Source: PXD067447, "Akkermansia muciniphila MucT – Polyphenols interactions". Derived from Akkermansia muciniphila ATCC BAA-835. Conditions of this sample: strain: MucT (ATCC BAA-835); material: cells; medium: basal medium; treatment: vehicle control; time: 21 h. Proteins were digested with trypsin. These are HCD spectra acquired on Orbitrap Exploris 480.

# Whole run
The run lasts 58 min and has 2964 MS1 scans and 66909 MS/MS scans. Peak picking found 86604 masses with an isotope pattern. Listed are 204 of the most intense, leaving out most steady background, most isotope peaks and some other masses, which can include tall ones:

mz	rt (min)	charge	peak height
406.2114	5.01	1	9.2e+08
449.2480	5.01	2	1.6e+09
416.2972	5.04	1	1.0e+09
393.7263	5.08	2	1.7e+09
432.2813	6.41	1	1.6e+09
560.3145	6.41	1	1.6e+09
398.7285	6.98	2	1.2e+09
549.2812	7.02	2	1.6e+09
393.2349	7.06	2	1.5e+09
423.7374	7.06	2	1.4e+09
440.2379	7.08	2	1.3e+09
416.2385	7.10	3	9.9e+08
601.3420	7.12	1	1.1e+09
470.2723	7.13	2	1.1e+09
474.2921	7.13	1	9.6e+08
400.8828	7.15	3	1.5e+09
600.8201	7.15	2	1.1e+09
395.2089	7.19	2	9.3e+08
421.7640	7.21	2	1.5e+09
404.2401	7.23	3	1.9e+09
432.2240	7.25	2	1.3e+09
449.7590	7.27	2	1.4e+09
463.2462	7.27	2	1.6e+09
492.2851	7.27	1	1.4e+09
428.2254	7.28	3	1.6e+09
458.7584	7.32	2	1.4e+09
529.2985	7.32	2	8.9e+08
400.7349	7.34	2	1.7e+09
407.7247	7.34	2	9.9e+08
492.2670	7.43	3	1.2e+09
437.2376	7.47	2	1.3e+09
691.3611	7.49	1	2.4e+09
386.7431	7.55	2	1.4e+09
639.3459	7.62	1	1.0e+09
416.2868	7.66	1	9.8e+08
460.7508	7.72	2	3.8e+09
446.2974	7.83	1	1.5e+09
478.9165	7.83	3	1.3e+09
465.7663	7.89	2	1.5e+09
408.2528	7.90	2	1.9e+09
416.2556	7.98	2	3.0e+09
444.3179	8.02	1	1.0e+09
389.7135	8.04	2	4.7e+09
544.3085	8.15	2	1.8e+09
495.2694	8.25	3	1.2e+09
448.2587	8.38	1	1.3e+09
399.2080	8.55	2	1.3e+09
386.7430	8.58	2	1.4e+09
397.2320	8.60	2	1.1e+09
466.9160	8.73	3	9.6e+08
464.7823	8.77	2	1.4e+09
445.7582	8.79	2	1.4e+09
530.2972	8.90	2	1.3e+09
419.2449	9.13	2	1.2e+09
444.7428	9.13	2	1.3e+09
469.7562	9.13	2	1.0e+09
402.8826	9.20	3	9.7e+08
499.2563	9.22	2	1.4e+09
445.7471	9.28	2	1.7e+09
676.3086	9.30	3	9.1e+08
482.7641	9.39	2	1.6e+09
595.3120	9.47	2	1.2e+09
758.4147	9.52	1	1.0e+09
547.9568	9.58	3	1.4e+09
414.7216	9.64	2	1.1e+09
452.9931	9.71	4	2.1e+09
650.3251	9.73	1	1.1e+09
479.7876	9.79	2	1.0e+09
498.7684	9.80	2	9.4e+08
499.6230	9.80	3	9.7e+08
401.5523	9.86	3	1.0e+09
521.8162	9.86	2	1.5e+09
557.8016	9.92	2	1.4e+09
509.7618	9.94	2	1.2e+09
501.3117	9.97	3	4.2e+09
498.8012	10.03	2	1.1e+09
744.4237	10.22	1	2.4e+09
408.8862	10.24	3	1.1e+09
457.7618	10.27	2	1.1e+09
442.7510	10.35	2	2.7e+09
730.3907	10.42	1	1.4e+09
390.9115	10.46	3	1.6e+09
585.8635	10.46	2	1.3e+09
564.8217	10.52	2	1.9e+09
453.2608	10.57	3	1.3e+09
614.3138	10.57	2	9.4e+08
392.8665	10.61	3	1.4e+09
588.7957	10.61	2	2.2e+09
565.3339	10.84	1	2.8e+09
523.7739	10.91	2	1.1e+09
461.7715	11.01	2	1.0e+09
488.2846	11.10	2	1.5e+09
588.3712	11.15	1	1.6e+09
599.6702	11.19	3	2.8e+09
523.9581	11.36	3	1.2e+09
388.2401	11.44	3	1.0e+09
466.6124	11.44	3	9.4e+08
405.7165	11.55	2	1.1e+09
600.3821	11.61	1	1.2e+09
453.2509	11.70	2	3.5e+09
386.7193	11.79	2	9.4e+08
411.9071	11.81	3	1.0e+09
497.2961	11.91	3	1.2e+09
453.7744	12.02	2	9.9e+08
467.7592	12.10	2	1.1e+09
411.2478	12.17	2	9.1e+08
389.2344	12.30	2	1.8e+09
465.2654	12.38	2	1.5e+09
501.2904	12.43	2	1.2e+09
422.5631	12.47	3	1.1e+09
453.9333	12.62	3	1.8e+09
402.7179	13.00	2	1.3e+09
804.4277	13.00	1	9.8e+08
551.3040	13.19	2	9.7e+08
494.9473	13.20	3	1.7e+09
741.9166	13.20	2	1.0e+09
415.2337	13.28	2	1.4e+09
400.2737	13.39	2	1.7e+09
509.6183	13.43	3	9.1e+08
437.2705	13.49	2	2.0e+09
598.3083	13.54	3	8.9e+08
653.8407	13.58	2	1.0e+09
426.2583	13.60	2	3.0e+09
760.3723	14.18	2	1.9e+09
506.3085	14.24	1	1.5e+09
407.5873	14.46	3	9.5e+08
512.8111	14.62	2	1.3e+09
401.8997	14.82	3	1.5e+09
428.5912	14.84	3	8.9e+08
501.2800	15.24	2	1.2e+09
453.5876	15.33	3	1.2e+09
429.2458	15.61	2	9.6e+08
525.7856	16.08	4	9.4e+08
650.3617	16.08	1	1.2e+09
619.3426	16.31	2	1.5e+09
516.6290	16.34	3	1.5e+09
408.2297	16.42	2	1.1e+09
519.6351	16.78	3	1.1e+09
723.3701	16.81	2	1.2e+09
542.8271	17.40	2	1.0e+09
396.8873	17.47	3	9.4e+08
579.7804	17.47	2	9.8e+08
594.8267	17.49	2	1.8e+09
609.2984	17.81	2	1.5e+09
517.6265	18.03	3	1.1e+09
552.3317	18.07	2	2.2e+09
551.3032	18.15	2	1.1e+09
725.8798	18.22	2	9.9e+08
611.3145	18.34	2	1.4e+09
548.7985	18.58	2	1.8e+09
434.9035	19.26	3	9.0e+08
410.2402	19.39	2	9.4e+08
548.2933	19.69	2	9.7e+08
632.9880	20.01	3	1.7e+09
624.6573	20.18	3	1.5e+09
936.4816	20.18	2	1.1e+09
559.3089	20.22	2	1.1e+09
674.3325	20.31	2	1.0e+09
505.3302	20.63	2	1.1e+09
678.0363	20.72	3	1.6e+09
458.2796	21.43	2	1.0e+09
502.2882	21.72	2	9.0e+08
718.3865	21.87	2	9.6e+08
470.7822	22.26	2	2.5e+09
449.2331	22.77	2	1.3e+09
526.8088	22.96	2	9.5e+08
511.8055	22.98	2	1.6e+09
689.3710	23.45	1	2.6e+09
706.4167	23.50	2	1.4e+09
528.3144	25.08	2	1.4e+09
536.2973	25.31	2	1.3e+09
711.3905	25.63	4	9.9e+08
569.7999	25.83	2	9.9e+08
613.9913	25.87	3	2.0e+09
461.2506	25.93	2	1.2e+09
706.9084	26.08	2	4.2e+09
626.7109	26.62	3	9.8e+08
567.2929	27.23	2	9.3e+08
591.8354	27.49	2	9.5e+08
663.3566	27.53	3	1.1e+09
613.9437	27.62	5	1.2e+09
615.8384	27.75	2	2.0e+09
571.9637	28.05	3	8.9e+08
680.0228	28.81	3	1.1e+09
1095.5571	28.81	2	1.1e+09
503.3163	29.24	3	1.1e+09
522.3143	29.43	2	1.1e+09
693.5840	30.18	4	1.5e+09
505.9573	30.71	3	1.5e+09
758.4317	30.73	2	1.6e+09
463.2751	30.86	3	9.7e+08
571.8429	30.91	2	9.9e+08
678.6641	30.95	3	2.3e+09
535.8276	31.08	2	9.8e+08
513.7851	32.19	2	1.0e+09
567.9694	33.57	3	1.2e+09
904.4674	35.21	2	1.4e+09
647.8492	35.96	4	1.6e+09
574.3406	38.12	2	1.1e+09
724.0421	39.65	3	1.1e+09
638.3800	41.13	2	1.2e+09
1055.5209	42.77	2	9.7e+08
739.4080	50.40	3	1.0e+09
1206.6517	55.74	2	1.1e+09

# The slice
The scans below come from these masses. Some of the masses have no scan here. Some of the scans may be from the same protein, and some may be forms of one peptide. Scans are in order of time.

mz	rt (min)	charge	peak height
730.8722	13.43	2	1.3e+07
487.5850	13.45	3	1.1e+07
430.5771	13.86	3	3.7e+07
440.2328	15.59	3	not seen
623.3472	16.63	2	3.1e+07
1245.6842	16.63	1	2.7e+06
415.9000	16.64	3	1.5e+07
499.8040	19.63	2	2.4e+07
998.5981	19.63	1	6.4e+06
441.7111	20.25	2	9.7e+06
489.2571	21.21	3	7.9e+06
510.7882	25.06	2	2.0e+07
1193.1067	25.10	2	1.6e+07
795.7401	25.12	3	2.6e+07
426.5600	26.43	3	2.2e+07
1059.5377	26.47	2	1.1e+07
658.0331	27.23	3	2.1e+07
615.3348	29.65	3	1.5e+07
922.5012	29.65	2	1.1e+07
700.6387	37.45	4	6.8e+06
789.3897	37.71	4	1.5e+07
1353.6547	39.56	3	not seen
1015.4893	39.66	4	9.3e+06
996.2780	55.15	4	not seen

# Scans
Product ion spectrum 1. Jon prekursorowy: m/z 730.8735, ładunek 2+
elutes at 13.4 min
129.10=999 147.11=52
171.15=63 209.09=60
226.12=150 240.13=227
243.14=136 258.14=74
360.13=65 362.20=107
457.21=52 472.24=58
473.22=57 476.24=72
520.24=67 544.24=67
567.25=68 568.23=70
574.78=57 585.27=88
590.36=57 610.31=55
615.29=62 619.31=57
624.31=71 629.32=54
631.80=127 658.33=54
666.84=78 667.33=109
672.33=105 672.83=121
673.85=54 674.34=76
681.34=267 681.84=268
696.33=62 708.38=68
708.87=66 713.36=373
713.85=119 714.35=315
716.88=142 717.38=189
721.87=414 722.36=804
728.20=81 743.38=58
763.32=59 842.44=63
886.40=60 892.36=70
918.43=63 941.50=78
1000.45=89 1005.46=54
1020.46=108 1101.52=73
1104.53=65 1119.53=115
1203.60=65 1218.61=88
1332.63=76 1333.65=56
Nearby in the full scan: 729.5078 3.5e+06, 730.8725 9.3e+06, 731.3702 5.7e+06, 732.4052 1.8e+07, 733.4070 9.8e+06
Peptide call: DLKDFTATFFQK (confidence 90%)
Protein: Type I restriction enzyme endonuclease subunit (CXU09_10740, A0AAP8NK20)
Annotation:
129.10=999[y1-H2O] 147.11=52[y1]
171.15=63[none] 209.09=60[none]
226.12=150[none] 240.13=227[none]
243.14=136[none] 258.14=74[y2-NH3]
360.13=65[none] 362.20=107[none]
457.21=52[none] 472.24=58[b4]
473.22=57[none] 476.24=72[none]
520.24=67[none] 544.24=67[none]
567.25=68[none] 568.23=70[none]
574.78=57[none] 585.27=88[none]
590.36=57[none] 610.31=55[none]
615.29=62[none] 619.31=57[b5]
624.31=71[none] 629.32=54[none]
631.80=127[none] 658.33=54[none]
666.84=78[none] 667.33=109[none]
672.33=105[none] 672.83=121[none]
673.85=54[none] 674.34=76[none]
681.34=267[none] 681.84=268[none]
696.33=62[none] 708.38=68[none]
708.87=66[none] 713.36=373[none]
713.85=119[none] 714.35=315[none]
716.88=142[none] 717.38=189[none]
721.87=414[precursor-H2O^2+] 722.36=804[precursor-NH3^2+]
728.20=81[none] 743.38=58[none]
763.32=59[none] 842.44=63[y7]
886.40=60[none] 892.36=70[none]
918.43=63[none] 941.50=78[none]
1000.45=89[none] 1005.46=54[none]
1020.46=108[none] 1101.52=73[none]
1104.53=65[y9] 1119.53=115[none]
1203.60=65[none] 1218.61=88[none]
1332.63=76[none] 1333.65=56[none]

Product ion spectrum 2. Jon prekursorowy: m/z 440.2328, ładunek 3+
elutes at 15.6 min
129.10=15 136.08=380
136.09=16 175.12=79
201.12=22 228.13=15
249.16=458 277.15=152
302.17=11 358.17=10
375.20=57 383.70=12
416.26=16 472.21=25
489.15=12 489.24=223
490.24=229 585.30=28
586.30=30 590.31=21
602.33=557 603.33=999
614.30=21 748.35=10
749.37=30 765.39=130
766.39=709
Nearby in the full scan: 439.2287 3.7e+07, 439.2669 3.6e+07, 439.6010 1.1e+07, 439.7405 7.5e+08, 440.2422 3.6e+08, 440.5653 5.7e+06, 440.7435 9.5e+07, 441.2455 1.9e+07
Peptide call: [Gln->pyro-Glu]-QTLNLYSARGGR (confidence 45%) / other (confidence 55%)
Protein: Aminoglycoside phosphotransferase (Amuc_2100, B2UPN1), if the peptide is right
Annotation:
129.10=15[none] 136.08=380[Imm-Y]
136.09=16[none] 175.12=79[y1]
201.12=22[none] 228.13=15[int. LN]
249.16=458[none] 277.15=152[none]
302.17=11[y6^2+] 358.17=10[none]
375.20=57[none] 383.70=12[y7^2+]
416.26=16[none] 472.21=25[none]
489.15=12[none] 489.24=223[none]
490.24=229[none] 585.30=28[none]
586.30=30[y6-NH3] 590.31=21[none]
602.33=557[none] 603.33=999[y6]
614.30=21[none] 748.35=10[none]
749.37=30[y7-NH3] 765.39=130[none]
766.39=709[y7]
Another precursor seems to contribute: IYLNAER (2+), giving b2 277.15, y3 375.20, y4 489.24, y5 602.33, y6 765.39

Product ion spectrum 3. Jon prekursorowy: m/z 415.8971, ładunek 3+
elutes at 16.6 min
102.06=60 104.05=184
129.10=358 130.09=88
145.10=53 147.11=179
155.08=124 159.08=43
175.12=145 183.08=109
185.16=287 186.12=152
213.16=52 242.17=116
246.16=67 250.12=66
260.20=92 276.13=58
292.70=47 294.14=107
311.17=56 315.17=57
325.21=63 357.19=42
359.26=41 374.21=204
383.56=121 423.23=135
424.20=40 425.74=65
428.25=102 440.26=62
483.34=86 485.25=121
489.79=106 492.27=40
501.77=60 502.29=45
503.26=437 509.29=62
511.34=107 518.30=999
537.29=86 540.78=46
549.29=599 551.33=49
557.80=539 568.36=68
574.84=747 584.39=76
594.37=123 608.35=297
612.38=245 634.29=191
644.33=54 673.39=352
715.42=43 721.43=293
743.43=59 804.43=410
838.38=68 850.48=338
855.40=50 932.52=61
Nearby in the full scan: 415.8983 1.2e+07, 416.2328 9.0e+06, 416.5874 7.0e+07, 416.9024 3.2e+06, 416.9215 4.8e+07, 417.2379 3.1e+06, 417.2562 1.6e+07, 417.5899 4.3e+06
Peptide call: ALRGLTMEQAR (confidence 99%)
Protein: Uncharacterized protein (Amuc_0353, B2UMY6)
Annotation:
102.06=60[Imm-E] 104.05=184[Imm-M]
129.10=358[none] 130.09=88[none]
145.10=53[none] 147.11=179[none]
155.08=124[none] 159.08=43[none]
175.12=145[y1] 183.08=109[none]
185.16=287[none] 186.12=152[none]
213.16=52[none] 242.17=116[none]
246.16=67[y2] 250.12=66[none]
260.20=92[none] 276.13=58[none]
292.70=47[none] 294.14=107[none]
311.17=56[none] 315.17=57[none]
325.21=63[none] 357.19=42[y3-NH3]
359.26=41[none] 374.21=204[y3]
383.56=121[none] 423.23=135[none]
424.20=40[none] 425.74=65[none]
428.25=102[none] 440.26=62[none]
483.34=86[a5] 485.25=121[y4-H2O]
489.79=106[none] 492.27=40[none]
501.77=60[none] 502.29=45[none]
503.26=437[y4] 509.29=62[none]
511.34=107[b5] 518.30=999[none]
537.29=86[none] 540.78=46[none]
549.29=599[none] 551.33=49[none]
557.80=539[none] 568.36=68[none]
574.84=747[none] 584.39=76[a6]
594.37=123[b6-H2O] 608.35=297[none]
612.38=245[b6] 634.29=191[y5]
644.33=54[none] 673.39=352[none]
715.42=43[none] 721.43=293[none]
743.43=59[b7] 804.43=410[none]
838.38=68[none] 850.48=338[none]
855.40=50[none] 932.52=61[none]
Another precursor seems to contribute: VLGKELGKFTR (3+), giving b2 213.16, y3 423.23, y4 551.33, y5 608.35, y6 721.43, y7 850.48

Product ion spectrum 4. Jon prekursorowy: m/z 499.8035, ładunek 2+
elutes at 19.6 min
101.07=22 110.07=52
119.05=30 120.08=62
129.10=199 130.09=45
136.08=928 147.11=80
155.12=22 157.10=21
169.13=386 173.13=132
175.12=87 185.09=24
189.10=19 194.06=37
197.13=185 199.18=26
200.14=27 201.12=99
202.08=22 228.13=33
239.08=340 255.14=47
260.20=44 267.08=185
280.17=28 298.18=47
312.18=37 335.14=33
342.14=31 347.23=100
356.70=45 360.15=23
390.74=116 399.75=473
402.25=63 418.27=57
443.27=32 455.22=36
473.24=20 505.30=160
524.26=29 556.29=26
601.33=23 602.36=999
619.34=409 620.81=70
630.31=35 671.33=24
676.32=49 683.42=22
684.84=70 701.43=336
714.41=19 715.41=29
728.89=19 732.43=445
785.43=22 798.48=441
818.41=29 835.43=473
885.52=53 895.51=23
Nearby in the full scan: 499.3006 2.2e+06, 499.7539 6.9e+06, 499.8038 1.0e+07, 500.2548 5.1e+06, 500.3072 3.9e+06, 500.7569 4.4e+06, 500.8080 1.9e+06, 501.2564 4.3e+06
Peptide call: LSPVTVQVR (confidence 99%)
Protein: Polysaccharide deacetylase (Amuc_1616, B2ULZ2)
Annotation:
101.07=22[Imm-Q] 110.07=52[none]
119.05=30[none] 120.08=62[none]
129.10=199[none] 130.09=45[none]
136.08=928[none] 147.11=80[none]
155.12=22[none] 157.10=21[none]
169.13=386[none] 173.13=132[a2]
175.12=87[y1] 185.09=24[none]
189.10=19[none] 194.06=37[none]
197.13=185[none] 199.18=26[none]
200.14=27[none] 201.12=99[b2]
202.08=22[none] 228.13=33[none]
239.08=340[none] 255.14=47[none]
260.20=44[none] 267.08=185[none]
280.17=28[b3-H2O] 298.18=47[b3]
312.18=37[none] 335.14=33[none]
342.14=31[none] 347.23=100[none]
356.70=45[none] 360.15=23[none]
390.74=116[y7-H2O^2+] 399.75=473[y7^2+]
402.25=63[y3] 418.27=57[none]
443.27=32[y8^2+] 455.22=36[none]
473.24=20[none] 505.30=160[none]
524.26=29[none] 556.29=26[none]
601.33=23[none] 602.36=999[y5]
619.34=409[none] 620.81=70[none]
630.31=35[none] 671.33=24[none]
676.32=49[none] 683.42=22[y6-H2O]
684.84=70[none] 701.43=336[y6]
714.41=19[none] 715.41=29[none]
728.89=19[none] 732.43=445[none]
785.43=22[none] 798.48=441[y7]
818.41=29[none] 835.43=473[none]
885.52=53[y8] 895.51=23[none]
Another precursor seems to contribute: YCINSASLK (2+), giving y1 147.11, y2 260.20, b2 267.08, y3 347.23, y4 418.27, y5 505.30, y6 619.34, y7 732.43, y8 835.43

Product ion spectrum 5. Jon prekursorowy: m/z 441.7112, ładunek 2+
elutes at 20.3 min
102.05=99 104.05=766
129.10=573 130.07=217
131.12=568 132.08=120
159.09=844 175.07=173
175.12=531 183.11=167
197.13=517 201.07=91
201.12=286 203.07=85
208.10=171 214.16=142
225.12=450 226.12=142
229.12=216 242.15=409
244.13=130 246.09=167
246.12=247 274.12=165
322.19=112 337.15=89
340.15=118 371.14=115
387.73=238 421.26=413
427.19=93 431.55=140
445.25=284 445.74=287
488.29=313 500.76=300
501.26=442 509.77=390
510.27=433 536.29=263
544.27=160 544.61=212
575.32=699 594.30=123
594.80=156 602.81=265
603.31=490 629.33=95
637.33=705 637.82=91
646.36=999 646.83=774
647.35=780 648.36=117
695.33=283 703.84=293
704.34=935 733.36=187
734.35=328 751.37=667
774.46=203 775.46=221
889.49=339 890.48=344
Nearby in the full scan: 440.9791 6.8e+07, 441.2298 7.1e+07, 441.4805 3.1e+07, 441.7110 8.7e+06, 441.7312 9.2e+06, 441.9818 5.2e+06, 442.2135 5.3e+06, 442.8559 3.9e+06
Peptide call: MNTDVFR (confidence 99%)
Protein: Polysaccharide deacetylase (Amuc_1616, B2ULZ2)
Annotation:
102.05=99[none] 104.05=766[Imm-M]
129.10=573[none] 130.07=217[none]
131.12=568[none] 132.08=120[none]
159.09=844[none] 175.07=173[none]
175.12=531[y1] 183.11=167[none]
197.13=517[none] 201.07=91[none]
201.12=286[none] 203.07=85[none]
208.10=171[none] 214.16=142[none]
225.12=450[none] 226.12=142[none]
229.12=216[none] 242.15=409[none]
244.13=130[none] 246.09=167[b2]
246.12=247[none] 274.12=165[none]
322.19=112[y2] 337.15=89[none]
340.15=118[none] 371.14=115[none]
387.73=238[none] 421.26=413[y3]
427.19=93[none] 431.55=140[none]
445.25=284[none] 445.74=287[none]
488.29=313[none] 500.76=300[none]
501.26=442[none] 509.77=390[none]
510.27=433[none] 536.29=263[y4]
544.27=160[none] 544.61=212[none]
575.32=699[none] 594.30=123[none]
594.80=156[none] 602.81=265[none]
603.31=490[none] 629.33=95[none]
637.33=705[y5] 637.82=91[none]
646.36=999[none] 646.83=774[none]
647.35=780[none] 648.36=117[none]
695.33=283[none] 703.84=293[none]
704.34=935[none] 733.36=187[y6-H2O]
734.35=328[y6-NH3] 751.37=667[y6]
774.46=203[none] 775.46=221[none]
889.49=339[none] 890.48=344[none]
Another precursor seems to contribute: LQLDSWEDKASGQKR (4+), giving b2 242.15, y4 488.29, y5 575.32, y6 646.36, y7 774.46, y8 889.49

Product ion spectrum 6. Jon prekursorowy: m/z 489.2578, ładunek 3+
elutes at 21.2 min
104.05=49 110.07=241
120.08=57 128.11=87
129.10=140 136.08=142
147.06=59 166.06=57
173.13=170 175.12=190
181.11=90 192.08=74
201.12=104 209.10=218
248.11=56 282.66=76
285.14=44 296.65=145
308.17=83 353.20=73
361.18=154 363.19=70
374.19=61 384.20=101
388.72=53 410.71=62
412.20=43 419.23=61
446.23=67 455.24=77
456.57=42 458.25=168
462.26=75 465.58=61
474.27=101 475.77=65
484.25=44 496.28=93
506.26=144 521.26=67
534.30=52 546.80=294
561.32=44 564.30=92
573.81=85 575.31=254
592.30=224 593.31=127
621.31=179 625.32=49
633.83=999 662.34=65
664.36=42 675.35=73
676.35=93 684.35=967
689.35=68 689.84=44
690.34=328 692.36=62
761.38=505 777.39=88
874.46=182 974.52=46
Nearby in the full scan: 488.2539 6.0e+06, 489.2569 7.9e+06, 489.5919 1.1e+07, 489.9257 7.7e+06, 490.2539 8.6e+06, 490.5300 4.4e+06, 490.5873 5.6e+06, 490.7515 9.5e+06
Peptide call: AHVFHLADTIGER (confidence 99%)
Protein: Peptidase M28 (Amuc_0187, B2UM82)
Annotation:
104.05=49[none] 110.07=241[Imm-H]
120.08=57[Imm-F] 128.11=87[none]
129.10=140[none] 136.08=142[none]
147.06=59[none] 166.06=57[none]
173.13=170[none] 175.12=190[y1]
181.11=90[a2] 192.08=74[none]
201.12=104[none] 209.10=218[b2]
248.11=56[none] 282.66=76[none]
285.14=44[none] 296.65=145[b5^2+]
308.17=83[b3] 353.20=73[b6^2+]
361.18=154[y3] 363.19=70[none]
374.19=61[none] 384.20=101[int. HVF]
388.72=53[b7^2+] 410.71=62[none]
412.20=43[none] 419.23=61[none]
446.23=67[b8^2+] 455.24=77[b4]
456.57=42[none] 458.25=168[none]
462.26=75[none] 465.58=61[y12^3+]
474.27=101[y4] 475.77=65[none]
484.25=44[none] 496.28=93[none]
506.26=144[y9^2+] 521.26=67[int. HVFH]
534.30=52[none] 546.80=294[none]
561.32=44[none] 564.30=92[a5]
573.81=85[none] 575.31=254[y5]
592.30=224[b5] 593.31=127[none]
621.31=179[none] 625.32=49[none]
633.83=999[none] 662.34=65[none]
664.36=42[none] 675.35=73[none]
676.35=93[none] 684.35=967[none]
689.35=68[y12-NH3^2+] 689.84=44[none]
690.34=328[y6] 692.36=62[none]
761.38=505[y7] 777.39=88[none]
874.46=182[y8] 974.52=46[none]
Another precursor seems to contribute: RFPGYATDVVTDK (3+), giving y3 363.19, b4 458.25, y4 462.26, y5 561.32, b5 621.31, y6 676.35, b6 692.36

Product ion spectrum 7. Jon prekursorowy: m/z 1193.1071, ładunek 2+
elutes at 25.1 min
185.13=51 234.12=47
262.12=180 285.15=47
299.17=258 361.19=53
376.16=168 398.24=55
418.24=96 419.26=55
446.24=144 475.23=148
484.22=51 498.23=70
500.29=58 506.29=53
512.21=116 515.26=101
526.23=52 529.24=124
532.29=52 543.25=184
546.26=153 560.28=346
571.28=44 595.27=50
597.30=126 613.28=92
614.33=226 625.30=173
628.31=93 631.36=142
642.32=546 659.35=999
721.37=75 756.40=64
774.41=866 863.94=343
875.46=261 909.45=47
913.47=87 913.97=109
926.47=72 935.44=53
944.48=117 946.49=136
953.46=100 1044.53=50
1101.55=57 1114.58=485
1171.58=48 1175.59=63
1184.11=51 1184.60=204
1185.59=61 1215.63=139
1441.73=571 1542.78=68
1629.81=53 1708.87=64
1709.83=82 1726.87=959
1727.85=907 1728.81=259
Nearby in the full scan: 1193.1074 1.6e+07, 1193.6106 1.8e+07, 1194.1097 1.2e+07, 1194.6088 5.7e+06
Peptide call: ALNFNVPSTPETPAATPGNSSGKK (confidence 99%)
Protein: Polysaccharide deacetylase (Amuc_1616, B2ULZ2)
Annotation:
185.13=51[b2] 234.12=47[int. NF-CO]
262.12=180[int. NF] 285.15=47[none]
299.17=258[b3] 361.19=53[int. FNV]
376.16=168[int. NFN] 398.24=55[none]
418.24=96[a4] 419.26=55[y4]
446.24=144[b4] 475.23=148[int. NFNV]
484.22=51[none] 498.23=70[none]
500.29=58[none] 506.29=53[y5]
512.21=116[none] 515.26=101[none]
526.23=52[none] 529.24=124[none]
532.29=52[a5] 543.25=184[b5-NH3]
546.26=153[none] 560.28=346[b5]
571.28=44[none] 595.27=50[none]
597.30=126[none] 613.28=92[none]
614.33=226[none] 625.30=173[none]
628.31=93[none] 631.36=142[a6]
642.32=546[b6-NH3] 659.35=999[b6]
721.37=75[y15^2+] 756.40=64[b7]
774.41=866[y8] 863.94=343[y18^2+]
875.46=261[y9] 909.45=47[none]
913.47=87[y19^2+] 913.97=109[y19^2+ 13C]
926.47=72[b9-H2O] 935.44=53[none]
944.48=117[b9] 946.49=136[y10]
953.46=100[none] 1044.53=50[none]
1101.55=57[none] 1114.58=485[y12]
1171.58=48[none] 1175.59=63[none]
1184.11=51[precursor-H2O^2+] 1184.60=204[precursor-NH3^2+]
1185.59=61[none] 1215.63=139[y13]
1441.73=571[y15] 1542.78=68[y16]
1629.81=53[y17] 1708.87=64[none]
1709.83=82[y18-NH3] 1726.87=959[y18]
1727.85=907[none] 1728.81=259[none]

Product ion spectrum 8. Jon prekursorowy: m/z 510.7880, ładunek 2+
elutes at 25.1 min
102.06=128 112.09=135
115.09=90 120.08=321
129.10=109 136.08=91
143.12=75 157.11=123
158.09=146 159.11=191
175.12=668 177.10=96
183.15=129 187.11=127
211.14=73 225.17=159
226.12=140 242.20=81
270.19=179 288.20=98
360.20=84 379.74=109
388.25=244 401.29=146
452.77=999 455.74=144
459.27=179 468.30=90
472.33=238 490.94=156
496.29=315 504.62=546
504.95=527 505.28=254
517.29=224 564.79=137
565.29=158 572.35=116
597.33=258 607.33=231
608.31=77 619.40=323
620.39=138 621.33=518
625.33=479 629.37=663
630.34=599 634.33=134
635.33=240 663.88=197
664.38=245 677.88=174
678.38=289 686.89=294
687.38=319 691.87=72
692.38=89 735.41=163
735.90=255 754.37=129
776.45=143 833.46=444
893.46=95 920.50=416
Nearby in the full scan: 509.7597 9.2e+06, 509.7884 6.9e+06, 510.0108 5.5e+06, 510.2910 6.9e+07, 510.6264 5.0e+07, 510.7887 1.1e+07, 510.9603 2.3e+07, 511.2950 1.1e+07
Peptide call: VSGFGLVNAR with an M+1 precursor (confidence 99%)
Protein: Polysaccharide deacetylase (Amuc_1616, B2ULZ2)
Annotation:
102.06=128[none] 112.09=135[Imm-R-NH3]
115.09=90[none] 120.08=321[Imm-F]
129.10=109[none] 136.08=91[none]
143.12=75[none] 157.11=123[y1-H2O]
158.09=146[y1-NH3] 159.11=191[a2]
175.12=668[y1] 177.10=96[none]
183.15=129[none] 187.11=127[b2]
211.14=73[none] 225.17=159[none]
226.12=140[b3-H2O] 242.20=81[none]
270.19=179[none] 288.20=98[none]
360.20=84[y3] 379.74=109[none]
388.25=244[none] 401.29=146[none]
452.77=999[none] 455.74=144[none]
459.27=179[y4] 468.30=90[none]
472.33=238[none] 490.94=156[none]
496.29=315[none] 504.62=546[none]
504.95=527[none] 505.28=254[none]
517.29=224[none] 564.79=137[none]
565.29=158[none] 572.35=116[y5]
597.33=258[none] 607.33=231[none]
608.31=77[none] 619.40=323[none]
620.39=138[none] 621.33=518[none]
625.33=479[none] 629.37=663[y6]
630.34=599[none] 634.33=134[none]
635.33=240[none] 663.88=197[none]
664.38=245[none] 677.88=174[none]
678.38=289[none] 686.89=294[none]
687.38=319[none] 691.87=72[none]
692.38=89[none] 735.41=163[none]
735.90=255[none] 754.37=129[none]
776.45=143[y7] 833.46=444[y8]
893.46=95[none] 920.50=416[y9]

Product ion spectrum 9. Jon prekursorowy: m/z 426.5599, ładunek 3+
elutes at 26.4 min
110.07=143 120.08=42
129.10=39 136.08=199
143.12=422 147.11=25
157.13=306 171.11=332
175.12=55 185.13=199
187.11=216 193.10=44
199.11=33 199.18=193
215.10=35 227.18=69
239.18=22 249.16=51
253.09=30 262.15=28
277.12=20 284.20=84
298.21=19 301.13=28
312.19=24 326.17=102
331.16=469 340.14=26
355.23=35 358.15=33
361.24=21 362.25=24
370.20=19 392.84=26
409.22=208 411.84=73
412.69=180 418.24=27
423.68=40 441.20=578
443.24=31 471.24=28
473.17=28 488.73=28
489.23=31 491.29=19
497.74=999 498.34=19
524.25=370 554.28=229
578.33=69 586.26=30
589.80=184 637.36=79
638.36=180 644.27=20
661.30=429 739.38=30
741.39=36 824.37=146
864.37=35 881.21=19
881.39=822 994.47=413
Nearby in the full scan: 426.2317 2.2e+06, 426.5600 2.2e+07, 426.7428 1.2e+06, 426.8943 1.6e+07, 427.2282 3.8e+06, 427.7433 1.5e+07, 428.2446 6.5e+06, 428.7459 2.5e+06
Peptide call: VAILGYHDFSR (confidence 99%)
Protein: Polysaccharide deacetylase (Amuc_1616, B2ULZ2)
Annotation:
110.07=143[Imm-H] 120.08=42[Imm-F]
129.10=39[none] 136.08=199[Imm-Y]
143.12=422[a2] 147.11=25[none]
157.13=306[int. AI-CO] 171.11=332[b2]
175.12=55[y1] 185.13=199[int. AI]
187.11=216[none] 193.10=44[none]
199.11=33[none] 199.18=193[int. IL-CO]
215.10=35[none] 227.18=69[int. IL]
239.18=22[none] 249.16=51[none]
253.09=30[int. HD] 262.15=28[y2]
277.12=20[none] 284.20=84[b3]
298.21=19[int. AIL] 301.13=28[int. YH]
312.19=24[none] 326.17=102[none]
331.16=469[y5^2+] 340.14=26[none]
355.23=35[int. AILG] 358.15=33[int. GYH]
361.24=21[none] 362.25=24[none]
370.20=19[none] 392.84=26[none]
409.22=208[y3] 411.84=73[none]
412.69=180[y6^2+] 418.24=27[none]
423.68=40[none] 441.20=578[y7^2+]
443.24=31[none] 471.24=28[int. LGYH]
473.17=28[int. GYHD] 488.73=28[y8-H2O^2+]
489.23=31[y8-H2O^2+ 13C] 491.29=19[none]
497.74=999[y8^2+] 498.34=19[none]
524.25=370[y4] 554.28=229[y9^2+]
578.33=69[none] 586.26=30[none]
589.80=184[y10^2+] 637.36=79[none]
638.36=180[none] 644.27=20[none]
661.30=429[y5] 739.38=30[none]
741.39=36[none] 824.37=146[y6]
864.37=35[y7-NH3] 881.21=19[none]
881.39=822[y7] 994.47=413[y8]

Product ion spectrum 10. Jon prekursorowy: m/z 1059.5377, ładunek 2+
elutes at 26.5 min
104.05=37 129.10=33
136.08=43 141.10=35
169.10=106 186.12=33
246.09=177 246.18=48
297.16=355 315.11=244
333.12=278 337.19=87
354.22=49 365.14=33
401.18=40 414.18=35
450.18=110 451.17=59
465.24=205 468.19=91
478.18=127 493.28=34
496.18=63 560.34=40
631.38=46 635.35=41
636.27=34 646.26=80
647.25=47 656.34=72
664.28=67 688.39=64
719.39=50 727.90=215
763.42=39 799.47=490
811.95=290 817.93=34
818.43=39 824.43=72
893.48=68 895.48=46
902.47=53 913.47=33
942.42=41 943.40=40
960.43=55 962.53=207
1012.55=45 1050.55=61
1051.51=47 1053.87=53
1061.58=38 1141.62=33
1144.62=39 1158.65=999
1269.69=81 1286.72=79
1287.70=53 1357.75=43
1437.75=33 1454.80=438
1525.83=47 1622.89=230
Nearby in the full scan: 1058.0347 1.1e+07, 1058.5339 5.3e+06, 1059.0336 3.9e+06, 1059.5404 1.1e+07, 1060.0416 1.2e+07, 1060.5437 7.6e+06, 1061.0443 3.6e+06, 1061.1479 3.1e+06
Peptide call: MNSYPAPAQPVYPAANTVVK (confidence 99%)
Protein: Polysaccharide deacetylase (Amuc_1616, B2ULZ2)
Annotation:
104.05=37[Imm-M] 129.10=33[y1-H2O]
136.08=43[Imm-Y] 141.10=35[int. PA-CO]
169.10=106[int. PA] 186.12=33[none]
246.09=177[b2] 246.18=48[y2]
297.16=355[int. PAQ] 315.11=244[b3-H2O]
333.12=278[b3] 337.19=87[int. PAPA]
354.22=49[none] 365.14=33[int. NSY]
401.18=40[none] 414.18=35[none]
450.18=110[none] 451.17=59[none]
465.24=205[int. PAPAQ] 468.19=91[a4]
478.18=127[b4-H2O] 493.28=34[int. PAQPV]
496.18=63[b4] 560.34=40[y5]
631.38=46[y6] 635.35=41[y12-NH3^2+]
636.27=34[none] 646.26=80[b6-H2O]
647.25=47[b6-NH3] 656.34=72[int. PAQPVY]
664.28=67[b6] 688.39=64[none]
719.39=50[y14-NH3^2+] 727.90=215[y14^2+]
763.42=39[y15^2+] 799.47=490[y8]
811.95=290[y16^2+] 817.93=34[none]
818.43=39[none] 824.43=72[none]
893.48=68[y17^2+] 895.48=46[none]
902.47=53[none] 913.47=33[none]
942.42=41[b9-H2O] 943.40=40[b9-NH3]
960.43=55[b9] 962.53=207[y9]
1012.55=45[none] 1050.55=61[none]
1051.51=47[none] 1053.87=53[none]
1061.58=38[none] 1141.62=33[y11-NH3]
1144.62=39[none] 1158.65=999[y11]
1269.69=81[y12-NH3] 1286.72=79[y12]
1287.70=53[none] 1357.75=43[y13]
1437.75=33[none] 1454.80=438[y14]
1525.83=47[y15] 1622.89=230[y16]

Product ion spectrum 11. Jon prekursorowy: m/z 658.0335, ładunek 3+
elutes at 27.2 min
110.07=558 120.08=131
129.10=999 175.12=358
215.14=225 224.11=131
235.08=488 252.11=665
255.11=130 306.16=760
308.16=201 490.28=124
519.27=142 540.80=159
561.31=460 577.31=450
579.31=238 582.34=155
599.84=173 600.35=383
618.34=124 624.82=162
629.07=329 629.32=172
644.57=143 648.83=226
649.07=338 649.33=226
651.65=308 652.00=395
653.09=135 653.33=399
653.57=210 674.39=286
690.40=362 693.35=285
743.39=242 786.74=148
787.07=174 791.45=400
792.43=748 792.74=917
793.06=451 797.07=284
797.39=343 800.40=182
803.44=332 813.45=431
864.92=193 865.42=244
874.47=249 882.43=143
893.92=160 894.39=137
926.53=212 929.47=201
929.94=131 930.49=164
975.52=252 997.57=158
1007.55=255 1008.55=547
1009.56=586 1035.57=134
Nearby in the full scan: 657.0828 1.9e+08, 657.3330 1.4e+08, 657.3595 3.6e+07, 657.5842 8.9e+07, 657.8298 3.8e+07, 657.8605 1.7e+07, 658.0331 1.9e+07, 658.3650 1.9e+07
Peptide call: KGTQAVLDLATAEIGNSRK (confidence 90%)
Protein: Polysaccharide deacetylase (Amuc_1616, B2ULZ2)
Annotation:
110.07=558[none] 120.08=131[none]
129.10=999[y1-H2O] 175.12=358[none]
215.14=225[none] 224.11=131[none]
235.08=488[none] 252.11=665[none]
255.11=130[none] 306.16=760[none]
308.16=201[none] 490.28=124[b10-H2O^2+]
519.27=142[none] 540.80=159[b11-H2O^2+]
561.31=460[y5] 577.31=450[none]
579.31=238[none] 582.34=155[none]
599.84=173[none] 600.35=383[none]
618.34=124[none] 624.82=162[none]
629.07=329[none] 629.32=172[y12-NH3^2+]
644.57=143[none] 648.83=226[none]
649.07=338[none] 649.33=226[none]
651.65=308[none] 652.00=395[none]
653.09=135[none] 653.33=399[none]
653.57=210[none] 674.39=286[y6]
690.40=362[none] 693.35=285[none]
743.39=242[none] 786.74=148[none]
787.07=174[none] 791.45=400[none]
792.43=748[none] 792.74=917[none]
793.06=451[none] 797.07=284[none]
797.39=343[none] 800.40=182[none]
803.44=332[y7] 813.45=431[b8]
864.92=193[none] 865.42=244[none]
874.47=249[y8] 882.43=143[none]
893.92=160[none] 894.39=137[none]
926.53=212[b9] 929.47=201[none]
929.94=131[none] 930.49=164[none]
975.52=252[y9] 997.57=158[b10]
1007.55=255[none] 1008.55=547[none]
1009.56=586[none] 1035.57=134[none]
Another precursor seems to contribute: NHFYRFPGVDNDKDKTLSAMLR (4+), giving y1 175.12, b2 252.11, y5 577.31, y6 690.40, y7 791.45, b6 865.42

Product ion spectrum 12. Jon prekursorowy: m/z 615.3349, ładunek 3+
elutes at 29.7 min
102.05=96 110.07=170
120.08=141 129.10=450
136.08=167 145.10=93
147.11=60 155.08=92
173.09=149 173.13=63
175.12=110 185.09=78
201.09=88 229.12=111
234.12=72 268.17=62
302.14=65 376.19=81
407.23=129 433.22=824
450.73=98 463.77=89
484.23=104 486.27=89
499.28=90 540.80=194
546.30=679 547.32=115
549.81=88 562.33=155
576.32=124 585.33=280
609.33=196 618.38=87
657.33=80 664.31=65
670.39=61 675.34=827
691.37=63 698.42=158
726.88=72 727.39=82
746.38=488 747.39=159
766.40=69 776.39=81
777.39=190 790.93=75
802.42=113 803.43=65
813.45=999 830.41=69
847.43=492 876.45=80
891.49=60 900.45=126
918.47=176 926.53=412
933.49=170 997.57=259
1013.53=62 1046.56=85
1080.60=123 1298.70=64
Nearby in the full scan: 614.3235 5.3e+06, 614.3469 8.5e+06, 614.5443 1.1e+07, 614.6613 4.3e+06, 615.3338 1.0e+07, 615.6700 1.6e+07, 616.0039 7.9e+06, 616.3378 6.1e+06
Against scan 11, the neutral mass is about 128.10 Da lighter. Shared peaks include scan 11's b8, b9 and b10. Moved by the same mass: that scan's y5 to 433.22 (y4 here), y6 to 546.30 (y5 here), y7 to 675.34 (y6 here), y8 to 746.38 (y7 here), y9 to 847.43 (y8 here).
Peptide call: KGTQAVLDLATAEIGNSR (confidence 99%)
Protein: Polysaccharide deacetylase (Amuc_1616, B2ULZ2)
Annotation:
102.05=96[Imm-E] 110.07=170[none]
120.08=141[none] 129.10=450[none]
136.08=167[none] 145.10=93[int. AT-CO]
147.11=60[none] 155.08=92[int. AT-H2O]
173.09=149[int. AT] 173.13=63[none]
175.12=110[y1] 185.09=78[none]
201.09=88[int. AE] 229.12=111[int. LD]
234.12=72[none] 268.17=62[none]
302.14=65[int. TAE] 376.19=81[y3]
407.23=129[b8^2+] 433.22=824[y4]
450.73=98[y9-H2O^2+] 463.77=89[b9^2+]
484.23=104[none] 486.27=89[b5]
499.28=90[b10^2+] 540.80=194[b11-H2O^2+]
546.30=679[y5] 547.32=115[none]
549.81=88[b11^2+] 562.33=155[none]
576.32=124[b12-H2O^2+] 585.33=280[b6]
609.33=196[precursor-H2O^3+] 618.38=87[none]
657.33=80[y6-H2O] 664.31=65[none]
670.39=61[none] 675.34=827[y6]
691.37=63[none] 698.42=158[b7]
726.88=72[none] 727.39=82[none]
746.38=488[y7] 747.39=159[none]
766.40=69[none] 776.39=81[none]
777.39=190[none] 790.93=75[none]
802.42=113[none] 803.43=65[none]
813.45=999[b8] 830.41=69[y8-NH3]
847.43=492[y8] 876.45=80[none]
891.49=60[none] 900.45=126[y9-H2O]
918.47=176[y9] 926.53=412[b9]
933.49=170[none] 997.57=259[b10]
1013.53=62[y10-H2O] 1046.56=85[none]
1080.60=123[b11-H2O] 1298.70=64[b13]

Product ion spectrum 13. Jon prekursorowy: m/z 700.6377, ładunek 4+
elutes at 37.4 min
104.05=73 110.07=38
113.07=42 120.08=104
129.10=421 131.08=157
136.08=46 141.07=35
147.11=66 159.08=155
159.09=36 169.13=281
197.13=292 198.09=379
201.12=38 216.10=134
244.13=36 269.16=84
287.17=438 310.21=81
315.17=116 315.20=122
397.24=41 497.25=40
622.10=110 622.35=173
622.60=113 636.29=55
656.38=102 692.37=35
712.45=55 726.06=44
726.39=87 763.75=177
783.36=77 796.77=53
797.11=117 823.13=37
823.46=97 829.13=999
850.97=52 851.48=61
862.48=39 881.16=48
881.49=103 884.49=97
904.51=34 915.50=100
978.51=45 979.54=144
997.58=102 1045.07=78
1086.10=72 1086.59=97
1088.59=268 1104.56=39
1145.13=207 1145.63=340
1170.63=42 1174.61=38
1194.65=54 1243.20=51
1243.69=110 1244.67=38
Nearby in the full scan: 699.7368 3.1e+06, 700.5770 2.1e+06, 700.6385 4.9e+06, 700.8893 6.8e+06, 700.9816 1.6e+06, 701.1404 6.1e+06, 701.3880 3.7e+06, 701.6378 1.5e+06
Peptide call: ASGVPVISMKEFLEWKLGDRQLPAK (confidence 99%)
Protein: Polysaccharide deacetylase (Amuc_1616, B2ULZ2)
Annotation:
104.05=73[Imm-M] 110.07=38[none]
113.07=42[none] 120.08=104[Imm-F]
129.10=421[y1-H2O] 131.08=157[a2]
136.08=46[none] 141.07=35[b2-H2O]
147.11=66[y1] 159.08=155[b2]
159.09=36[Imm-W] 169.13=281[int. VP-CO]
197.13=292[int. VP] 198.09=379[b3-H2O]
201.12=38[y2-NH3] 216.10=134[b3]
244.13=36[int. SGV] 269.16=84[none]
287.17=438[a4] 310.21=81[int. PVI]
315.17=116[b4] 315.20=122[y3]
397.24=41[int. PVIS] 497.25=40[none]
622.10=110[none] 622.35=173[none]
622.60=113[none] 636.29=55[none]
656.38=102[y11^2+] 692.37=35[none]
712.45=55[y6] 726.06=44[y18^3+]
726.39=87[y18^3+ 13C] 763.75=177[y19^3+]
783.36=77[none] 796.77=53[y20^3+]
797.11=117[y20^3+ 13C] 823.13=37[none]
823.46=97[none] 829.13=999[y21^3+]
850.97=52[y14^2+] 851.48=61[y14^2+ 13C]
862.48=39[none] 881.16=48[y23^3+]
881.49=103[y23^3+ 13C] 884.49=97[y8]
904.51=34[none] 915.50=100[y15^2+]
978.51=45[b18-NH3^2+] 979.54=144[y16^2+]
997.58=102[y9] 1045.07=78[y17^2+]
1086.10=72[none] 1086.59=97[none]
1088.59=268[y18^2+] 1104.56=39[none]
1145.13=207[y19^2+] 1145.63=340[y19^2+ 13C]
1170.63=42[none] 1174.61=38[none]
1194.65=54[y20^2+] 1243.20=51[y21^2+]
1243.69=110[none] 1244.67=38[none]

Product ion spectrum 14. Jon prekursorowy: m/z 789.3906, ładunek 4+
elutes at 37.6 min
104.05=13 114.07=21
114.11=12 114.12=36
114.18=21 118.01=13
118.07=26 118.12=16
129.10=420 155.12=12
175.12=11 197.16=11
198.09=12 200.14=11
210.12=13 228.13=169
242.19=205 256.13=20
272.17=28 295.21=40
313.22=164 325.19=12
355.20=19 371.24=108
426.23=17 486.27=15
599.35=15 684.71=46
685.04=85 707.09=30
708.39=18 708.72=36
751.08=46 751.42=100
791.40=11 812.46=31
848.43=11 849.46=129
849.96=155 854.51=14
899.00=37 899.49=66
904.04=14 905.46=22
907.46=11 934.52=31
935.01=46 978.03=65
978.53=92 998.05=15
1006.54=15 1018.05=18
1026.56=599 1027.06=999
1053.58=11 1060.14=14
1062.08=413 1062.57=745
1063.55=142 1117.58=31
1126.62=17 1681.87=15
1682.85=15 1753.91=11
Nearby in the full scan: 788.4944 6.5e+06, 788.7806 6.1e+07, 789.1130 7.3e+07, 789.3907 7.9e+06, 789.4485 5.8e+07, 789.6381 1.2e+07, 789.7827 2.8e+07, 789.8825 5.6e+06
Peptide call: GSAMSPAQIQEMLNNGATLGSHSVSHLYPR with an M+1 precursor (confidence 60%) / other (confidence 40%)
Protein: Polysaccharide deacetylase (Amuc_1616, B2ULZ2), if the peptide is right
Annotation:
104.05=13[Imm-M] 114.07=21[none]
114.11=12[none] 114.12=36[none]
114.18=21[none] 118.01=13[none]
118.07=26[none] 118.12=16[none]
129.10=420[none] 155.12=12[none]
175.12=11[y1] 197.16=11[none]
198.09=12[b3-H2O] 200.14=11[none]
210.12=13[none] 228.13=169[none]
242.19=205[none] 256.13=20[none]
272.17=28[y2] 295.21=40[none]
313.22=164[none] 325.19=12[none]
355.20=19[none] 371.24=108[none]
426.23=17[none] 486.27=15[none]
599.35=15[none] 684.71=46[none]
685.04=85[none] 707.09=30[none]
708.39=18[none] 708.72=36[none]
751.08=46[none] 751.42=100[none]
791.40=11[y15^2+] 812.46=31[none]
848.43=11[y16^2+] 849.46=129[none]
849.96=155[none] 854.51=14[none]
899.00=37[none] 899.49=66[none]
904.04=14[none] 905.46=22[y17^2+]
907.46=11[y25^3+] 934.52=31[none]
935.01=46[none] 978.03=65[none]
978.53=92[none] 998.05=15[none]
1006.54=15[none] 1018.05=18[none]
1026.56=599[none] 1027.06=999[none]
1053.58=11[none] 1060.14=14[none]
1062.08=413[none] 1062.57=745[none]
1063.55=142[none] 1117.58=31[none]
1126.62=17[none] 1681.87=15[none]
1682.85=15[none] 1753.91=11[none]

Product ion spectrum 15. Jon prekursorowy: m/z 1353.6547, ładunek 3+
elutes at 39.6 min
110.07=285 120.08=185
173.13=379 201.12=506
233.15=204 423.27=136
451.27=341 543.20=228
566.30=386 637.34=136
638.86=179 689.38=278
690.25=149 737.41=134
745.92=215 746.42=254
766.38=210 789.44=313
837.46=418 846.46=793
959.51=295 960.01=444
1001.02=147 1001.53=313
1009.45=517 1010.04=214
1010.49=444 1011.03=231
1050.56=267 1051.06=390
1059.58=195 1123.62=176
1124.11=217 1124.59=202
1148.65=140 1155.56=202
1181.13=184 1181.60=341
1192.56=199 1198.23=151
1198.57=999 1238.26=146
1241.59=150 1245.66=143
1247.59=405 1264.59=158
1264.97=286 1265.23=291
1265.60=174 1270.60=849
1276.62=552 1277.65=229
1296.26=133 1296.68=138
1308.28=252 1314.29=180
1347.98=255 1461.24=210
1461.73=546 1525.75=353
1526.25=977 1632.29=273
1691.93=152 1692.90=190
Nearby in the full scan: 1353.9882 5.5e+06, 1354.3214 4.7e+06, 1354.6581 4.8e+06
Peptide call: SILHDAELRIQTLSNPETVQDKTDTDEPDSNEFSLT (confidence 99%)
Protein: Exodeoxyribonuclease 7 small subunit (xseB, B2UMV0)
Annotation:
110.07=285[Imm-H] 120.08=185[Imm-F]
173.13=379[a2] 201.12=506[b2]
233.15=204[y2] 423.27=136[a4]
451.27=341[b4] 543.20=228[int. PDSNE]
566.30=386[b5] 637.34=136[b6]
638.86=179[b11^2+] 689.38=278[b12^2+]
690.25=149[none] 737.41=134[b13-NH3^2+]
745.92=215[b13^2+] 746.42=254[b13^2+ 13C]
766.38=210[b7] 789.44=313[b14^2+]
837.46=418[b15-H2O^2+] 846.46=793[b15^2+]
959.51=295[b17^2+] 960.01=444[b17^2+ 13C]
1001.02=147[b18-H2O^2+] 1001.53=313[b18-NH3^2+]
1009.45=517[y9] 1010.04=214[b18^2+]
1010.49=444[none] 1011.03=231[none]
1050.56=267[b19-H2O^2+] 1051.06=390[b19-NH3^2+]
1059.58=195[b19^2+] 1123.62=176[none]
1124.11=217[none] 1124.59=202[none]
1148.65=140[b10] 1155.56=202[none]
1181.13=184[b21^2+] 1181.60=341[none]
1192.56=199[none] 1198.23=151[none]
1198.57=999[none] 1238.26=146[none]
1241.59=150[none] 1245.66=143[none]
1247.59=405[none] 1264.59=158[none]
1264.97=286[none] 1265.23=291[none]
1265.60=174[none] 1270.60=849[none]
1276.62=552[none] 1277.65=229[none]
1296.26=133[none] 1296.68=138[none]
1308.28=252[none] 1314.29=180[none]
1347.98=255[precursor-NH3^3+] 1461.24=210[b26^2+]
1461.73=546[b26^2+ 13C] 1525.75=353[b27^2+]
1526.25=977[b27^2+ 13C] 1632.29=273[none]
1691.93=152[b15] 1692.90=190[none]

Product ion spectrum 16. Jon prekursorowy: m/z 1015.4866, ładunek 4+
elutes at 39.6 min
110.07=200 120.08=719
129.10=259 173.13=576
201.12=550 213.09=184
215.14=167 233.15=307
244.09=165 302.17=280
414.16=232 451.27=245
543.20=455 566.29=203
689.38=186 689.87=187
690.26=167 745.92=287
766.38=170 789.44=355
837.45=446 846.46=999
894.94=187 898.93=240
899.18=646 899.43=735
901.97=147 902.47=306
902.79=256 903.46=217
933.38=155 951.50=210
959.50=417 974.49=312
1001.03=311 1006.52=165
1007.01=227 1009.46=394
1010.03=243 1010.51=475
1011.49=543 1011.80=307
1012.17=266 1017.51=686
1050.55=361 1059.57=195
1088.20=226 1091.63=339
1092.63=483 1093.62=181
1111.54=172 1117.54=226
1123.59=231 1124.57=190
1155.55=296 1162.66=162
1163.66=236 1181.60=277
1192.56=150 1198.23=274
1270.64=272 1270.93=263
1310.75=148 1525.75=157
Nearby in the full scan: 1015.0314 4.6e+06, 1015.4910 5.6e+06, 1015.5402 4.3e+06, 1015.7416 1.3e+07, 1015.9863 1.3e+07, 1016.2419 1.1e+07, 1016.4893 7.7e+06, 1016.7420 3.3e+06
The same neutral mass as scan 15, at another charge and at about the same time. The peaks in common include scan 15's b13^2+, b14^2+, b15^2+, b17^2+, b18^2+, b19^2+, b27^2+ and y2.
Peptide call: SILHDAELRIQTLSNPETVQDKTDTDEPDSNEFSLT (confidence 99%)
Protein: Exodeoxyribonuclease 7 small subunit (xseB, B2UMV0)
Annotation:
110.07=200[Imm-H] 120.08=719[Imm-F]
129.10=259[none] 173.13=576[a2]
201.12=550[b2] 213.09=184[int. PD]
215.14=167[y2-H2O] 233.15=307[y2]
244.09=165[int. QD] 302.17=280[y3-H2O]
414.16=232[int. PDSN] 451.27=245[b4]
543.20=455[int. PDSNE] 566.29=203[b5]
689.38=186[b12^2+] 689.87=187[none]
690.26=167[none] 745.92=287[b13^2+]
766.38=170[b7] 789.44=355[b14^2+]
837.45=446[b15-H2O^2+] 846.46=999[b15^2+]
894.94=187[none] 898.93=240[none]
899.18=646[none] 899.43=735[none]
901.97=147[none] 902.47=306[b24^3+]
902.79=256[none] 903.46=217[none]
933.38=155[none] 951.50=210[none]
959.50=417[b17^2+] 974.49=312[b26^3+]
1001.03=311[b18-H2O^2+] 1006.52=165[none]
1007.01=227[none] 1009.46=394[none]
1010.03=243[b18^2+] 1010.51=475[none]
1011.49=543[none] 1011.80=307[none]
1012.17=266[none] 1017.51=686[b27^3+]
1050.55=361[b19-H2O^2+] 1059.57=195[b19^2+]
1088.20=226[b29^3+] 1091.63=339[none]
1092.63=483[none] 1093.62=181[none]
1111.54=172[none] 1117.54=226[none]
1123.59=231[b20^2+] 1124.57=190[none]
1155.55=296[none] 1162.66=162[none]
1163.66=236[none] 1181.60=277[none]
1192.56=150[none] 1198.23=274[b32^3+]
1270.64=272[none] 1270.93=263[none]
1310.75=148[none] 1525.75=157[b27^2+]

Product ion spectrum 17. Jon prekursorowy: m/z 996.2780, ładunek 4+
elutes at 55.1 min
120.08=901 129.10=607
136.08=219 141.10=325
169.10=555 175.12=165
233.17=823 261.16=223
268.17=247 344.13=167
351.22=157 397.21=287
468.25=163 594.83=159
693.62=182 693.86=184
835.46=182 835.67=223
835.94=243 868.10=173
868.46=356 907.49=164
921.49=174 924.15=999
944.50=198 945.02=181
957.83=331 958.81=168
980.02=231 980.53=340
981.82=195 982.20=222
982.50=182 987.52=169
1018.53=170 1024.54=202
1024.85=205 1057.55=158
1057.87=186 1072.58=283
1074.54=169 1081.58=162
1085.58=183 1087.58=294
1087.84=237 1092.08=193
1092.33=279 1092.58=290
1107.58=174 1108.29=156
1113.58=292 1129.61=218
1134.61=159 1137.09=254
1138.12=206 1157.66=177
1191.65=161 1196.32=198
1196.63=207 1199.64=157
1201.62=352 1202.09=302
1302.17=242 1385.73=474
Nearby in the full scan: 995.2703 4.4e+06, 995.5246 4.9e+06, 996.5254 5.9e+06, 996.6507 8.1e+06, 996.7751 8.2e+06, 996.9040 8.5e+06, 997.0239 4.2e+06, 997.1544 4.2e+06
Peptide call: unknown

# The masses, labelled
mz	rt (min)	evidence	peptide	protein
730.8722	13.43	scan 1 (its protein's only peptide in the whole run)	DLKDFTATFFQK	Type I restriction enzyme endonuclease subunit (A0AAP8NK20) (rests on one peptide)
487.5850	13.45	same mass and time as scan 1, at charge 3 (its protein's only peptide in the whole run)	DLKDFTATFFQK	Type I restriction enzyme endonuclease subunit (A0AAP8NK20) (rests on one peptide)
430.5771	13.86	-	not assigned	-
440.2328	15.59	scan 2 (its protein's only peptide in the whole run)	[Gln->pyro-Glu]-QTLNLYSARGGR (only a guess)	Aminoglycoside phosphotransferase (B2UPN1), if the peptide is right (rests on one peptide)
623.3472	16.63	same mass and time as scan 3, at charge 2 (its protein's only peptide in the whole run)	ALRGLTMEQAR	Uncharacterized protein (B2UMY6) (rests on one peptide)
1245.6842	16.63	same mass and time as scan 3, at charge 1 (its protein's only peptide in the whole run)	ALRGLTMEQAR	Uncharacterized protein (B2UMY6) (rests on one peptide)
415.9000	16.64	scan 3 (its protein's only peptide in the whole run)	ALRGLTMEQAR	Uncharacterized protein (B2UMY6) (rests on one peptide)
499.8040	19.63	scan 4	LSPVTVQVR	Polysaccharide deacetylase (B2ULZ2)
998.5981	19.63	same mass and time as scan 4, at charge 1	LSPVTVQVR	Polysaccharide deacetylase (B2ULZ2)
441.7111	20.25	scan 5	MNTDVFR	Polysaccharide deacetylase (B2ULZ2)
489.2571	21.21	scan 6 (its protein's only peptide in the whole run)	AHVFHLADTIGER	Peptidase M28 (B2UM82) (rests on one peptide)
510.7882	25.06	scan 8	VSGFGLVNAR with an M+1 precursor	Polysaccharide deacetylase (B2ULZ2)
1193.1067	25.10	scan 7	ALNFNVPSTPETPAATPGNSSGKK	Polysaccharide deacetylase (B2ULZ2)
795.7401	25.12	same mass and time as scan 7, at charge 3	ALNFNVPSTPETPAATPGNSSGKK	Polysaccharide deacetylase (B2ULZ2)
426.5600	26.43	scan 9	VAILGYHDFSR	Polysaccharide deacetylase (B2ULZ2)
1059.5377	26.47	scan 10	MNSYPAPAQPVYPAANTVVK	Polysaccharide deacetylase (B2ULZ2)
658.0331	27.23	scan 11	KGTQAVLDLATAEIGNSRK	Polysaccharide deacetylase (B2ULZ2)
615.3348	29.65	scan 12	KGTQAVLDLATAEIGNSR	Polysaccharide deacetylase (B2ULZ2)
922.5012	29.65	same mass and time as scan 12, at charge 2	KGTQAVLDLATAEIGNSR	Polysaccharide deacetylase (B2ULZ2)
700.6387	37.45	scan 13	ASGVPVISMKEFLEWKLGDRQLPAK	Polysaccharide deacetylase (B2ULZ2)
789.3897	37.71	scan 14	GSAMSPAQIQEMLNNGATLGSHSVSHLYPR with an M+1 precursor (uncertain)	Polysaccharide deacetylase (B2ULZ2), if the peptide is right
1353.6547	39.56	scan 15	SILHDAELRIQTLSNPETVQDKTDTDEPDSNEFSLT	xseB
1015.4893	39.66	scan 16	SILHDAELRIQTLSNPETVQDKTDTDEPDSNEFSLT	xseB
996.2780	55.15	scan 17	not assigned	-

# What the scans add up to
- Scans 4, 5, 7, 8, 9, 10, 11, 12 and 13: 9 peptides of Polysaccharide deacetylase (Amuc_1616, B2ULZ2). These scans cover residues 130-140, 149-155, 163-187, 265-283, 353-396, 421-430 and 448-456 of its 488 residues. Scan 14 may belong here too.